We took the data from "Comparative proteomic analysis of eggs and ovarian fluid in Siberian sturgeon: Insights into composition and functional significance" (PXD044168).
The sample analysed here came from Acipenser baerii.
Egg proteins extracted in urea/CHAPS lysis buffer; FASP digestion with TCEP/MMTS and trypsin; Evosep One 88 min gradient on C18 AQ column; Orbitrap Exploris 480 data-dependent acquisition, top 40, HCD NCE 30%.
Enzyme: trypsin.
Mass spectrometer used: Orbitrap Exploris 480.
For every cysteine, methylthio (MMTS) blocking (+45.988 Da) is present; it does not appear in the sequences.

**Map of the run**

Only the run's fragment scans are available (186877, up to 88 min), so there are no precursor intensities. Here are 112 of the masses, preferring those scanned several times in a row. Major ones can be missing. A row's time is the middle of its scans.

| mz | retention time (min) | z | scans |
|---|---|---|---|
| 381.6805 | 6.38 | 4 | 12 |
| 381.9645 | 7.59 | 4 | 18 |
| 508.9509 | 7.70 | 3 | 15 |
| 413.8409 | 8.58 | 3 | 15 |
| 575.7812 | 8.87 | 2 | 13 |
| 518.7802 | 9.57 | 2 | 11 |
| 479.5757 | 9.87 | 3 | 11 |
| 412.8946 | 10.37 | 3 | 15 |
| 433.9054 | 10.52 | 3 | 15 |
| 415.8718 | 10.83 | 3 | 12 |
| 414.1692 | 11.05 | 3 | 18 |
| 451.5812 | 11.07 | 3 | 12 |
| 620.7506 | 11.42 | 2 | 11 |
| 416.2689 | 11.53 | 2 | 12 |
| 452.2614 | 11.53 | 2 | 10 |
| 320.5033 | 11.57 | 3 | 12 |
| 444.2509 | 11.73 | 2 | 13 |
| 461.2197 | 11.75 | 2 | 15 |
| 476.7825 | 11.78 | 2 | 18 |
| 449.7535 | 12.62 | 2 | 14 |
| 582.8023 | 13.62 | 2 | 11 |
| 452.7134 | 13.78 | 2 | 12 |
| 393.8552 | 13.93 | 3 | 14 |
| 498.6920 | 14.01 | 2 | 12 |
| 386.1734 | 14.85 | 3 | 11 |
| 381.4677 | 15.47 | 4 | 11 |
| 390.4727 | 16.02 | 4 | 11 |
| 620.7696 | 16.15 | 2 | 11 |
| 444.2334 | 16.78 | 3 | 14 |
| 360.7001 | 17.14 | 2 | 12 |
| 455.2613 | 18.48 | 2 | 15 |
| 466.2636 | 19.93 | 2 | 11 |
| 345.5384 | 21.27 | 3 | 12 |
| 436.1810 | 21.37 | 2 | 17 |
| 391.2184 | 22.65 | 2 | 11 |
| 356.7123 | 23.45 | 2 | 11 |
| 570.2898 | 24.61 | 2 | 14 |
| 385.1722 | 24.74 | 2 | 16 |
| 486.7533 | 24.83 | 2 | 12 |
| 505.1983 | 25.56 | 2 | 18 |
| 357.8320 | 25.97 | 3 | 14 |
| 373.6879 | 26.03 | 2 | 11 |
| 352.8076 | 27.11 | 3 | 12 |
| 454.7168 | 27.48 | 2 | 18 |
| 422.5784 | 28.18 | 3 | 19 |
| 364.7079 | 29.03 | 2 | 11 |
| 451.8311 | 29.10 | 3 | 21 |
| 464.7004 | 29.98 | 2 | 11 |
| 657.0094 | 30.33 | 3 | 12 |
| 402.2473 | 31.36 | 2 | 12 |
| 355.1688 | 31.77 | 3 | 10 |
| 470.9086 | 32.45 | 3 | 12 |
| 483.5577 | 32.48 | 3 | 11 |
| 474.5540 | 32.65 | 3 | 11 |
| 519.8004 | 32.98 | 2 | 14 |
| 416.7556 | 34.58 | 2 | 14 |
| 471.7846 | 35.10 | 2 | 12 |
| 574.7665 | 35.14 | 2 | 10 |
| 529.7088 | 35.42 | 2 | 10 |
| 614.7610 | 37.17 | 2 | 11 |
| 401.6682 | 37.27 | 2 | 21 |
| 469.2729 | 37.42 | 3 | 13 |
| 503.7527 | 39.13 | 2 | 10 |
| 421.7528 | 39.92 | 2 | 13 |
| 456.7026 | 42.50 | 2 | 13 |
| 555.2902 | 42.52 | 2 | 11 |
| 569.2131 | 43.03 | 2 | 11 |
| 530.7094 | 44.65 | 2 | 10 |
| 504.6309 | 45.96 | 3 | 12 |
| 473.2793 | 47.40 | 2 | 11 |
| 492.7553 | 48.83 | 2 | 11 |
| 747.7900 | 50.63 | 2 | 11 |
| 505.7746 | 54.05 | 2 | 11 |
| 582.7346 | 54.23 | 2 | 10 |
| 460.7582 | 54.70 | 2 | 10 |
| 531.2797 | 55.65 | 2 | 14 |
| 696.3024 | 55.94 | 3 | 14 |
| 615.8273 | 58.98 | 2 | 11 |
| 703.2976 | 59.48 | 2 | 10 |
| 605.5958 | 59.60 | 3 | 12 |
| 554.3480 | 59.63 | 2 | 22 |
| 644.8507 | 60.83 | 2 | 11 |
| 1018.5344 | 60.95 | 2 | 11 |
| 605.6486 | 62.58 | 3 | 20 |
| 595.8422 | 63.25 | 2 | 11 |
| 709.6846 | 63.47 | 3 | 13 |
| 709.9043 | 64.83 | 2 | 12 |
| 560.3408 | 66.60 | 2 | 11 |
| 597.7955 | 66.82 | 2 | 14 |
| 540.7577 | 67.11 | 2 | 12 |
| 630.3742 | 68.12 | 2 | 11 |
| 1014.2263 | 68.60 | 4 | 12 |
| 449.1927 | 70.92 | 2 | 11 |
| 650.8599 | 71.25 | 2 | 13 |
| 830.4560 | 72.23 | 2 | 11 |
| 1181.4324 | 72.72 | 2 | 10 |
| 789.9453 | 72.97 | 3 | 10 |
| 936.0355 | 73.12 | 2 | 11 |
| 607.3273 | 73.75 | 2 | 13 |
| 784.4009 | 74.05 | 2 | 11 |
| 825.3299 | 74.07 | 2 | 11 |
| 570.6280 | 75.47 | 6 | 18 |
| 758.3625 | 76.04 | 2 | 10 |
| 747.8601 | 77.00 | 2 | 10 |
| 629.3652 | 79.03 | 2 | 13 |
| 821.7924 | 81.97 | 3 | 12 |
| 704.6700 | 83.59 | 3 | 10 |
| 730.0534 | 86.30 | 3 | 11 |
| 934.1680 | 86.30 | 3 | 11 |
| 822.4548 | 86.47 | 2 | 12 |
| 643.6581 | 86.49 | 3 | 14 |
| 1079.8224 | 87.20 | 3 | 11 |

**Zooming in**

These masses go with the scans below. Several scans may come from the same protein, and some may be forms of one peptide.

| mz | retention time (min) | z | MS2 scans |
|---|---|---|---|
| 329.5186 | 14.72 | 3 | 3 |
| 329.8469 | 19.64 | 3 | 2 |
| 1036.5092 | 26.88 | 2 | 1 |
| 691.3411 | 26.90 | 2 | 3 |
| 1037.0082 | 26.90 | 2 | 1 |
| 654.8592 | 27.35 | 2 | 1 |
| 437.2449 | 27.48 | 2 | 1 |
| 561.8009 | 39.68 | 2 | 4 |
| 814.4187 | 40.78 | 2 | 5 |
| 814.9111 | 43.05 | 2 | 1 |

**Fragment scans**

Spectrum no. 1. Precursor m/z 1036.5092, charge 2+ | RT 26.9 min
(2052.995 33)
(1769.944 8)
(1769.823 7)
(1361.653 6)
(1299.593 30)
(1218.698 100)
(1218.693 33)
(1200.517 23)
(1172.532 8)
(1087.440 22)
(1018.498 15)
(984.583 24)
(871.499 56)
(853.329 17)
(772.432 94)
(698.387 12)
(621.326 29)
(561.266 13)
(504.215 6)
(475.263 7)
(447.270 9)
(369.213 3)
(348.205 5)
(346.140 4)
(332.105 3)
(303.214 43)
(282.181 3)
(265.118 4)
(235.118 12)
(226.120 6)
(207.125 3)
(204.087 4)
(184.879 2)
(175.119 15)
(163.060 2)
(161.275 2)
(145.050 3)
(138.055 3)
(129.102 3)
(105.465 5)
Interpreted peaks:
- y1+, 175.119
- y2+, 303.214
- y4+, 475.263
- y7+, 772.432
- y8+, 871.499
- y9+, 984.583
- y11+, 1218.693
- b8+, 853.329
- b10+, 1087.440
- b11+, 1200.517
- b12+, 1299.593
- b3-H2O+, 346.140
- b5-H2O+, 504.215
- a2+, 265.118
- internal PH-CO, 207.125
- internal PH, 235.118
- internal PHI, 348.205
- internal PHIV, 447.270
Proposed sequence: EYAGTSEDPHIVPSIGDKR selected as M+1 - tentative, 45% or EYAGTSEDPHLVPSIGDKR selected as M+1 - tentative, 45%
Protein: Cytochrome c oxidase subunit 5B, mitochondrial (COX5B, A0AAD8D8V1, Acipenser oxyrinchus)

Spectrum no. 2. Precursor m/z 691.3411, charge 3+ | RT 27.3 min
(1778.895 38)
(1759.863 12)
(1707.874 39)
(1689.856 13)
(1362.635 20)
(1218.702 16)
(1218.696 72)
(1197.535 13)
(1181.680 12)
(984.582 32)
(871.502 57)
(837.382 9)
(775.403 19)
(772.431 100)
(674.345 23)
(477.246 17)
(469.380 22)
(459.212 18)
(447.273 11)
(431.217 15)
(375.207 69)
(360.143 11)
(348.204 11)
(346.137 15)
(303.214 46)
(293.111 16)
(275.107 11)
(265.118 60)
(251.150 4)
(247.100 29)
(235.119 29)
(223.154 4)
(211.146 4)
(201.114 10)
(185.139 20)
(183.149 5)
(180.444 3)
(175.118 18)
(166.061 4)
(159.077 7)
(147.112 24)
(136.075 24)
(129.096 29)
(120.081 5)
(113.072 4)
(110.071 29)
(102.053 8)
Interpreted peaks:
- y1+, 175.118
- y2+, 303.214
- y7+, 772.431
- y8+, 871.502
- y9+, 984.582
- y11+, 1218.696
- y14++, 775.403
- y16+, 1707.874
- y17+, 1778.895
- b2+, 293.111
- y3-NH3++, 201.114
- y16-H2O+, 1689.856
- b2-H2O+, 275.107
- b3-H2O+, 346.137
- a1+, 102.053
- a2+, 265.118
- internal GT, 159.077
- internal HI-CO, 223.154
- internal PH, 235.119
- internal HI, 251.150
- internal PHI, 348.204
- internal PHIV, 447.273
- immonium H, 110.071
- immonium Y, 136.075
Proposed sequence: EYAGTSEDPHIVPSIGDKR selected as M+1 - tentative, 50% or EYAGTSEDPHLVPSIGDKR selected as M+1 - tentative, 50%
Protein: Cytochrome c oxidase subunit 5B, mitochondrial (COX5B, A0AAD8D8V1, Acipenser oxyrinchus)

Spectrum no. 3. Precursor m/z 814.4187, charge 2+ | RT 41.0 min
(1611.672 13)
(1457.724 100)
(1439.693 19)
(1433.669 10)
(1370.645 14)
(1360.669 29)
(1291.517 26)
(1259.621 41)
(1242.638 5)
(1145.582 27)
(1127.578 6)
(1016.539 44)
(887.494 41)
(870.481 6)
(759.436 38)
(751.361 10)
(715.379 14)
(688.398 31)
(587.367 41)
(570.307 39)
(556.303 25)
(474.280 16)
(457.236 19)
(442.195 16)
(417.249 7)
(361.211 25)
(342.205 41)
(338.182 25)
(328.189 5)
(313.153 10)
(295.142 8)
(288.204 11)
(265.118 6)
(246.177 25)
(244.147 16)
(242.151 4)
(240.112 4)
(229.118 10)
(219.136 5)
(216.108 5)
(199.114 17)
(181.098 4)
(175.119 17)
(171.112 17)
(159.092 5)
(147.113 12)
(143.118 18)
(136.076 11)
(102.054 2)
Interpreted peaks:
- y1+, 175.119
- y2+, 288.204
- y3+, 417.249
- y6+, 688.398
- y7+, 759.436
- y8+, 887.494
- y9+, 1016.539
- y10+, 1145.582
- y11+, 1259.621
- y12+, 1360.669
- y13+, 1457.724
- b2+, 171.112
- y10-H2O+, 1127.578
- a2+, 143.118
- internal PTN-H2O, 295.142
- internal PTN, 313.153
- internal PTNE, 442.195
- immonium E, 102.054
Proposed sequence: GIPTNEEQATGLELR - confident, 99%
Protein: Cytochrome c oxidase subunit 5B, mitochondrial (COX5B, A0AAD8D8V1, Acipenser oxyrinchus)

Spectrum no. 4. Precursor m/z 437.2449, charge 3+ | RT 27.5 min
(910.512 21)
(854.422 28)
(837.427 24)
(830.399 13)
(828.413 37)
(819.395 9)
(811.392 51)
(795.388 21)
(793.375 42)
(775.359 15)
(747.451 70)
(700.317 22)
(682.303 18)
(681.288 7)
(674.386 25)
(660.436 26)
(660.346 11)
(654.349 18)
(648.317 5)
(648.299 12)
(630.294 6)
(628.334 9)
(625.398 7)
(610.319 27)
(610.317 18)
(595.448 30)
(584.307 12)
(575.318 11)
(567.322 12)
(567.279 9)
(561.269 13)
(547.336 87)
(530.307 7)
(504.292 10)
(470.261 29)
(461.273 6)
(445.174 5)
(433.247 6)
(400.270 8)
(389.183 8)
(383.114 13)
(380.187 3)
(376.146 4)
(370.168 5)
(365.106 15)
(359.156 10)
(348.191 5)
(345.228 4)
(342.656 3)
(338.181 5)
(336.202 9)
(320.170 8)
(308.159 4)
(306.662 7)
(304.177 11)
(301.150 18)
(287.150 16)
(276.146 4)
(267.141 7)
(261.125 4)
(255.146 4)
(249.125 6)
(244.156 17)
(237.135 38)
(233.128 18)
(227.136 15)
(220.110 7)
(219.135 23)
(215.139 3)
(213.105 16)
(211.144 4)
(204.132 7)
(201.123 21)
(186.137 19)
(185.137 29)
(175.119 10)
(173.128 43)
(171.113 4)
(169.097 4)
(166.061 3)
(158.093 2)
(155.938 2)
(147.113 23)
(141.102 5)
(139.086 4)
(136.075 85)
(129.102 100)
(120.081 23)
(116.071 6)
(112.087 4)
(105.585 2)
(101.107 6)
Interpreted peaks:
- y1+, 147.113
- y3+, 400.270
- y4+, 547.336
- y6+, 747.451
- y7+, 910.512
- y8++, 504.292
- b3+, 301.150
- b5+, 561.269
- b6+, 648.299
- y1-H2O+, 129.102
- y2-NH3+, 227.136
- y4-NH3+, 530.307
- b2-NH3+, 169.097
- b4-H2O+, 380.187
- b6-H2O+, 630.294
- internal SIF, 348.191
- immonium K, 101.107
- immonium R-NH3, 112.087
- immonium F, 120.081
- immonium Y, 136.075
Proposed sequence: GKDPYSIFRPK selected as M+2 - confident, 99%
Protein: Cytochrome c oxidase subunit 5B, mitochondrial (COX5B, A0AAD8D8V1, Acipenser oxyrinchus)

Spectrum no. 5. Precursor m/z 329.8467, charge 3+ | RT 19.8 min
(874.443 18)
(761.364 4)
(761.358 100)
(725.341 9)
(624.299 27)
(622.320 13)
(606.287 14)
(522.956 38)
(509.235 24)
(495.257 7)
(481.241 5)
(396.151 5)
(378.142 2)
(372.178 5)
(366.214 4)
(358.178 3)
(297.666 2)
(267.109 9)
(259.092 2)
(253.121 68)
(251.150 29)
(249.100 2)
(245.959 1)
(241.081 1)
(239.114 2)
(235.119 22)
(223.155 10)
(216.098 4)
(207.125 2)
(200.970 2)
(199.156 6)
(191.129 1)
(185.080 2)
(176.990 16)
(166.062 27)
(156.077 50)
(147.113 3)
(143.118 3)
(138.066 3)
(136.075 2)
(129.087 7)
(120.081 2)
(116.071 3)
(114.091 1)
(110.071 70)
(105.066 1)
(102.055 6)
Interpreted peaks:
- y1+, 156.077
- y3+, 366.214
- y4+, 495.257
- y5+, 624.299
- y6+, 761.358
- y7+, 874.443
- b5+, 622.320
- y1-H2O+, 138.066
- y2-H2O+, 235.119
- y5-H2O+, 606.287
- y6-H2O++, 372.178
- internal IH-CO, 223.155
- internal HQ(+0.98)-CO, 239.114
- internal Q(+0.98)E-H2O, 241.081
- internal IH, 251.150
- internal Q(+0.98)E, 259.092
- internal HQ(+0.98), 267.109
- internal HQ(+0.98)E-H2O, 378.142
- internal HQ(+0.98)E, 396.151
- internal IHQ(+0.98)E, 509.235
- immonium E, 102.055
- immonium H, 110.071
Proposed sequence: LIHQ(+0.98)ELPH - confident, 99%
Protein: Cytochrome c oxidase subunit 5B, mitochondrial (COX5B, A0AAD8D8V1, Acipenser oxyrinchus)

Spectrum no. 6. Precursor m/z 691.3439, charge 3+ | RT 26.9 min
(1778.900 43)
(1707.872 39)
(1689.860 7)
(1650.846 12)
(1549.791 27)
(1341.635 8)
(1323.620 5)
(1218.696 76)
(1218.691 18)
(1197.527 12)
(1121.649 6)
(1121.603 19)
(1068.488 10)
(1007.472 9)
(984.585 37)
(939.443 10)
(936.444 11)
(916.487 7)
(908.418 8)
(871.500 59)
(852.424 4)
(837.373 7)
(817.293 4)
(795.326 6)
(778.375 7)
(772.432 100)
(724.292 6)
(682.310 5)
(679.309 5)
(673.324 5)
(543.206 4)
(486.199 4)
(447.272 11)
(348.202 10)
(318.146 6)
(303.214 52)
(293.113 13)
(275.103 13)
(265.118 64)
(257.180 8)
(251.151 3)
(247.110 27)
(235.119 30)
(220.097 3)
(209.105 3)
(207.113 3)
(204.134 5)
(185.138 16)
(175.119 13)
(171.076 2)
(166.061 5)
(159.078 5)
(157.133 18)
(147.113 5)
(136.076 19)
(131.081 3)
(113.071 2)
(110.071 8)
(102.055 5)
Interpreted peaks:
- y1+, 175.119
- y2+, 303.214
- y7+, 772.432
- y8+, 871.500
- y9+, 984.585
- y10+, 1121.649
- y11+, 1218.696
- y14+, 1549.791
- y15+, 1650.846
- y16+, 1707.872
- y17+, 1778.900
- b2+, 293.113
- y16-H2O+, 1689.860
- b2-H2O+, 275.103
- a1+, 102.055
- a2+, 265.118
- internal GT-CO, 131.081
- internal GT, 159.078
- internal PH, 235.119
- internal HI, 251.151
- internal PHI, 348.202
- internal PHIV, 447.272
- immonium H, 110.071
- immonium Y, 136.076
Proposed sequence: EYAGTSEDPHIVPSIGDKR selected as M+1 - tentative, 50% or EYAGTSEDPHLVPSIGDKR selected as M+1 - tentative, 50%
Protein: Cytochrome c oxidase subunit 5B, mitochondrial (COX5B, A0AAD8D8V1, Acipenser oxyrinchus)

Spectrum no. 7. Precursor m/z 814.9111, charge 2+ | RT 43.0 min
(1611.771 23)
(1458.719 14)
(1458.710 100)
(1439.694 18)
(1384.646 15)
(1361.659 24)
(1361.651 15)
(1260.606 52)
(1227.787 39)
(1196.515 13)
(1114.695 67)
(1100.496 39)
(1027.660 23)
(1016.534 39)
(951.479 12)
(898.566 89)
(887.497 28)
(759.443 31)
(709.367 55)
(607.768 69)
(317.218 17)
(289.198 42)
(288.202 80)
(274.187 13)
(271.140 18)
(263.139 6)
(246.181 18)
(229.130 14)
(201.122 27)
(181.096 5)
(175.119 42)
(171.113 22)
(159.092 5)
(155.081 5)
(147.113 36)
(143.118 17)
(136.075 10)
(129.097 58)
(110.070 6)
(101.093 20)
Relative to scan 3, this peptide measures about 0.98 Da heavier. The peaks in common include that scan's b2+, y1+, y2+, y7+, y8+ and y9+. Shifted by that mass: that scan's y11+ to 1260.606, y12+ to 1361.651, y13+ to 1458.710.
Interpreted peaks:
- y1+, 175.119
- y2+, 288.202
- y7+, 759.443
- y8+, 887.497
- y9+, 1016.534
- y11+, 1260.606
- y12+, 1361.651
- y13+, 1458.710
- b2+, 171.113
- a2+, 143.118
Proposed sequence: GIPTN(+0.98)EEQATGLELR - confident, 98%
Protein: Cytochrome c oxidase subunit 5B, mitochondrial (COX5B, A0AAD8D8V1, Acipenser oxyrinchus)

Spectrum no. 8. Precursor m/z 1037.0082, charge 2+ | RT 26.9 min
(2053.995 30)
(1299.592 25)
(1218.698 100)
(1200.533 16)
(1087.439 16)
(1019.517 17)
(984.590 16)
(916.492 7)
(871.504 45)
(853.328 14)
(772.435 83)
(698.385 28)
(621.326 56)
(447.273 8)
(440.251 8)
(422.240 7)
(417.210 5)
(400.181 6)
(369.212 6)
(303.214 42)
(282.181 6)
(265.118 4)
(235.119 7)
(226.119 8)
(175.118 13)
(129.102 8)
Interpreted peaks:
- y1+, 175.118
- y2+, 303.214
- y7+, 772.435
- y8+, 871.504
- y9+, 984.590
- y11+, 1218.698
- b8+, 853.328
- b10+, 1087.439
- b11+, 1200.533
- b12+, 1299.592
- a2+, 265.118
- internal PH, 235.119
- internal PHIV, 447.273
Proposed sequence: EYAGTSEDPHIVPSIGDKR selected as M+2 - tentative, 45% or EYAGTSEDPHLVPSIGDKR selected as M+2 - tentative, 45%
Protein: Cytochrome c oxidase subunit 5B, mitochondrial (COX5B, A0AAD8D8V1, Acipenser oxyrinchus)

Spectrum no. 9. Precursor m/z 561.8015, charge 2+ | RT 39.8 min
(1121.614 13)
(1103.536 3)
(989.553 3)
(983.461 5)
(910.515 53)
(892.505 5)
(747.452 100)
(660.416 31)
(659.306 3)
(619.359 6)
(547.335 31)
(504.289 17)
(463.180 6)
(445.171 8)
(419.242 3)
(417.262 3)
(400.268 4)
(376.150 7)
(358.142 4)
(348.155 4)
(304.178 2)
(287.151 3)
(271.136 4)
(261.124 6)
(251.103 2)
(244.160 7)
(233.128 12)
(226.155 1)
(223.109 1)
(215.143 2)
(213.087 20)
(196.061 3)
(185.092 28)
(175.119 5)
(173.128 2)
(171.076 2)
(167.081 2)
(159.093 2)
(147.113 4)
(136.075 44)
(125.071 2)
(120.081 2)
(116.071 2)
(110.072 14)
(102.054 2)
Interpreted peaks:
- y1+, 147.113
- y3+, 400.268
- y4+, 547.335
- y5+, 660.416
- y6+, 747.452
- y7+, 910.515
- y8++, 504.289
- b2+, 213.087
- b3+, 376.150
- b4+, 463.180
- y2-H2O+, 226.155
- y7-H2O+, 892.505
- y8-H2O+, 989.553
- b3-H2O+, 358.142
- b4-H2O+, 445.171
- a2+, 185.092
- a3+, 348.155
- internal YS-CO, 223.109
- internal PY-CO, 233.128
- internal YS, 251.103
- internal PY, 261.124
- internal FR, 304.178
- internal IFR, 417.262
- immonium F, 120.081
- immonium Y, 136.075
Proposed sequence: DPYSIFRPK - confident, 99%
Protein: Cytochrome c oxidase subunit 5B, mitochondrial (COX5B, A0AAD8D8V1, Acipenser oxyrinchus)

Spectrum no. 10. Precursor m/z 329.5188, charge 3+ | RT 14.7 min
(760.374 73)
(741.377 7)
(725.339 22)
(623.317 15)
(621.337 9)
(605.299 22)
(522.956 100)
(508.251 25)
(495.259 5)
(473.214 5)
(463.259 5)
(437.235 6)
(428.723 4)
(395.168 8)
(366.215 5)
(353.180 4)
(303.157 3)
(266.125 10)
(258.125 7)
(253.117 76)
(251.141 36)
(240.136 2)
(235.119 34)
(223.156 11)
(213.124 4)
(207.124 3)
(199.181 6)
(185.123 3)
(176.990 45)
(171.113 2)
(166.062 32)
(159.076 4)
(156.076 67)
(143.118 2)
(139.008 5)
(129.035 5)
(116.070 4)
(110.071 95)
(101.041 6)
Against scan 5, the neutral mass is about 0.98 Da lighter. Recurring here: that scan's y1+, y3+ and y4+. Moved by the same mass: that scan's b5+ to 621.337, y5+ to 623.317, y6+ to 760.374.
Interpreted peaks:
- y1+, 156.076
- y3+, 366.215
- y4+, 495.259
- y5+, 623.317
- y6+, 760.374
- y7++, 437.235
- b5+, 621.337
- y2-H2O+, 235.119
- y5-H2O+, 605.299
- y5-H2O++, 303.157
- y7-NH3++, 428.723
- a2+, 199.181
- internal HQE, 395.168
- internal IHQE, 508.251
- immonium H, 110.071
Proposed sequence: LIHQELPH - confident, 99%
Protein: Cytochrome c oxidase subunit 5B, mitochondrial (COX5B, A0AAD8D8V1, Acipenser oxyrinchus)

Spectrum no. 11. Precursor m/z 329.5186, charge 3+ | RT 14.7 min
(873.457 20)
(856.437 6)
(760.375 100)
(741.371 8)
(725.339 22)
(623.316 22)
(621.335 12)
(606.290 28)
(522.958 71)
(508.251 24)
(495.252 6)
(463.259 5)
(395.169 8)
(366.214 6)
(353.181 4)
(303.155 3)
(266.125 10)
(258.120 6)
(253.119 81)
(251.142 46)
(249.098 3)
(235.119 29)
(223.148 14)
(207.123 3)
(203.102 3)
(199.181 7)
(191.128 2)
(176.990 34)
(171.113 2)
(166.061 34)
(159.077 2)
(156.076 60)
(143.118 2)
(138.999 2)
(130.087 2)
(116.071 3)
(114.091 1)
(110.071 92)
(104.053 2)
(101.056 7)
Same precursor as scan 10 and at about the same time. The peaks in common include that scan's b5+, y1+, y3+, y4+, y5+ and y6+.
Interpreted peaks:
- y1+, 156.076
- y3+, 366.214
- y4+, 495.252
- y5+, 623.316
- y6+, 760.375
- y7+, 873.457
- b5+, 621.335
- y2-H2O+, 235.119
- y5-NH3+, 606.290
- y5-H2O++, 303.155
- y7-NH3+, 856.437
- a2+, 199.181
- internal HQ, 266.125
- internal HQE, 395.169
- internal IHQE, 508.251
- immonium H, 110.071
Proposed sequence: LIHQELPH - confident, 99%
Protein: Cytochrome c oxidase subunit 5B, mitochondrial (COX5B, A0AAD8D8V1, Acipenser oxyrinchus)

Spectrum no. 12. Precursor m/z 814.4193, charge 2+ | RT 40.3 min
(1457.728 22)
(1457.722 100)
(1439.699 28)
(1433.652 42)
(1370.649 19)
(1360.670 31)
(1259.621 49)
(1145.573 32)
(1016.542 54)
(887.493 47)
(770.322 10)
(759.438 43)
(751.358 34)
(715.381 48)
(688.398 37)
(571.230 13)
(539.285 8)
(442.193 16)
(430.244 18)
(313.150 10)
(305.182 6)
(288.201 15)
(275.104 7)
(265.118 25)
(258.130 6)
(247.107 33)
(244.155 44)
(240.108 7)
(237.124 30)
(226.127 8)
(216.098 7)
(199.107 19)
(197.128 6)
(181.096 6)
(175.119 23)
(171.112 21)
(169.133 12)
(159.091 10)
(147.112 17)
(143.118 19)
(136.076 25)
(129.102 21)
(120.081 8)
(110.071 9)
Same precursor as scan 3. The peaks in common include that scan's y6+, y7+, y8+, y9+, y10+, y11+, y12+ and y13+.
Interpreted peaks:
- y1+, 175.119
- y2+, 288.201
- y6+, 688.398
- y7+, 759.438
- y8+, 887.493
- y9+, 1016.542
- y10+, 1145.573
- y11+, 1259.621
- y12+, 1360.670
- y13+, 1457.722
- b2+, 171.112
- y13-H2O+, 1439.699
- a2+, 143.118
- internal PT-H2O, 181.096
- internal PT, 199.107
- internal TN, 216.098
- internal PTN, 313.150
- internal PTNE, 442.193
Proposed sequence: GIPTNEEQATGLELR - confident, 99%
Protein: Cytochrome c oxidase subunit 5B, mitochondrial (COX5B, A0AAD8D8V1, Acipenser oxyrinchus)

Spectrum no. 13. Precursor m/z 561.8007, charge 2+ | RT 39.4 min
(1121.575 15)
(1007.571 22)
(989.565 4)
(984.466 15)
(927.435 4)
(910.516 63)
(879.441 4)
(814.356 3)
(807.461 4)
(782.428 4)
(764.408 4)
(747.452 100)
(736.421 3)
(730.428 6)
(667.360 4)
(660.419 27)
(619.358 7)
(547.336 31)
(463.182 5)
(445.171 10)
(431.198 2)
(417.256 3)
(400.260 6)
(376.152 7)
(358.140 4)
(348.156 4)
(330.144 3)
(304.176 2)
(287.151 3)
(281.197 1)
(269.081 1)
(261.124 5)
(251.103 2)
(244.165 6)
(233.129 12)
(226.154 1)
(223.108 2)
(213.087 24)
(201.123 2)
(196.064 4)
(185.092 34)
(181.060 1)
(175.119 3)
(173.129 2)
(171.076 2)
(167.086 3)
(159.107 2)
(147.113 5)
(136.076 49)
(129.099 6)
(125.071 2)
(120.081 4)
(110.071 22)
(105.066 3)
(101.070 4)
The same precursor as scan 9 and at about the same time. Shared peaks include that scan's b3+, b4+, y1+, y3+, y4+, y5+, y6+ and y7+.
Interpreted peaks:
- y1+, 147.113
- y2+, 244.165
- y3+, 400.260
- y4+, 547.336
- y5+, 660.419
- y6+, 747.452
- y7+, 910.516
- y8+, 1007.571
- b2+, 213.087
- b3+, 376.152
- b4+, 463.182
- b7+, 879.441
- y2-H2O+, 226.154
- y6-NH3+, 730.428
- y8-H2O+, 989.565
- b3-H2O+, 358.140
- b4-H2O+, 445.171
- a2+, 185.092
- a3+, 348.156
- internal SI-CO, 173.129
- internal SI, 201.123
- internal YS-CO, 223.108
- internal PY-CO, 233.129
- internal YS, 251.103
- internal PY, 261.124
- internal FR, 304.176
- internal PYSIFR, 764.408
- immonium F, 120.081
- immonium Y, 136.076
Proposed sequence: DPYSIFRPK - confident, 99%
Protein: Cytochrome c oxidase subunit 5B, mitochondrial (COX5B, A0AAD8D8V1, Acipenser oxyrinchus)

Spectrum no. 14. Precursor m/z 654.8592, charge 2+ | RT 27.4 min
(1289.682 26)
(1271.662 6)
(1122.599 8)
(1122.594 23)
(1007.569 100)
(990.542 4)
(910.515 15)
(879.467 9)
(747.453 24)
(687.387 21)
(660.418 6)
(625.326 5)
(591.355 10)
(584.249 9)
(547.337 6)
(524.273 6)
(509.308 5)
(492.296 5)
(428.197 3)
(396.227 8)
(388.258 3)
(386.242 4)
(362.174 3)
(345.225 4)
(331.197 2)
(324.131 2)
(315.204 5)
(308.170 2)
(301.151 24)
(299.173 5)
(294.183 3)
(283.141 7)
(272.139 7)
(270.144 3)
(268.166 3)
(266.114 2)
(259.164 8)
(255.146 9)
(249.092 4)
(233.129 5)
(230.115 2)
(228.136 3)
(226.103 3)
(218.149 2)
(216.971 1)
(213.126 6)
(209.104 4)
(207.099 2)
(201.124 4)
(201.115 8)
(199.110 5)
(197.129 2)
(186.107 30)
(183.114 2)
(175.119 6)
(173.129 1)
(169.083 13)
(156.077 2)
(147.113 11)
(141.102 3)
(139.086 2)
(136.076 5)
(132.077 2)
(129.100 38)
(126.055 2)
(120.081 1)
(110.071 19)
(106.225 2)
Interpreted peaks:
- y1+, 147.113
- y4+, 547.337
- y5+, 660.418
- y6+, 747.453
- y7+, 910.515
- y8+, 1007.569
- y9+, 1122.594
- b3+, 301.151
- y8-NH3+, 990.542
- b3-H2O+, 283.141
- immonium F, 120.081
- immonium Y, 136.076
Proposed sequence: GKDPYSIFRPK selected as M+1 - confident, 99%
Protein: Cytochrome c oxidase subunit 5B, mitochondrial (COX5B, A0AAD8D8V1, Acipenser oxyrinchus)

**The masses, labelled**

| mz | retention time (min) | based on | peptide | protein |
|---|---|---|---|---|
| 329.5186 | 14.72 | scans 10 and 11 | LIHQELPH | COX5B |
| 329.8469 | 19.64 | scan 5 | LIHQ(+0.98)ELPH | COX5B |
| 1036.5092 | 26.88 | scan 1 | EYAGTSEDPHIVPSIGDKR selected as M+1 (I or L uncertain) | COX5B |
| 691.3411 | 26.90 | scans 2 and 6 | EYAGTSEDPHIVPSIGDKR selected as M+1 (I or L uncertain) | COX5B |
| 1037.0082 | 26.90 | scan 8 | EYAGTSEDPHIVPSIGDKR selected as M+2 (I or L uncertain) | COX5B |
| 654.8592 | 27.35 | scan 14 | GKDPYSIFRPK selected as M+1 | COX5B |
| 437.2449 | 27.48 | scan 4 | GKDPYSIFRPK selected as M+2 | COX5B |
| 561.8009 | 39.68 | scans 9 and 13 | DPYSIFRPK | COX5B |
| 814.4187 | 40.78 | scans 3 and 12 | GIPTNEEQATGLELR | COX5B |
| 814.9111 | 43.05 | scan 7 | GIPTN(+0.98)EEQATGLELR | COX5B |

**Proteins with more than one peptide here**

- Scans 1, 2, 3, 4, 5, 6, 7, 8, 9, 10, 11, 12, 13 and 14: 5 peptides of Cytochrome c oxidase subunit 5B, mitochondrial (COX5B, A0AAD8D8V1, Acipenser oxyrinchus). These scans cover residues 35-49, 57-86 and 121-128 of its 128 residues.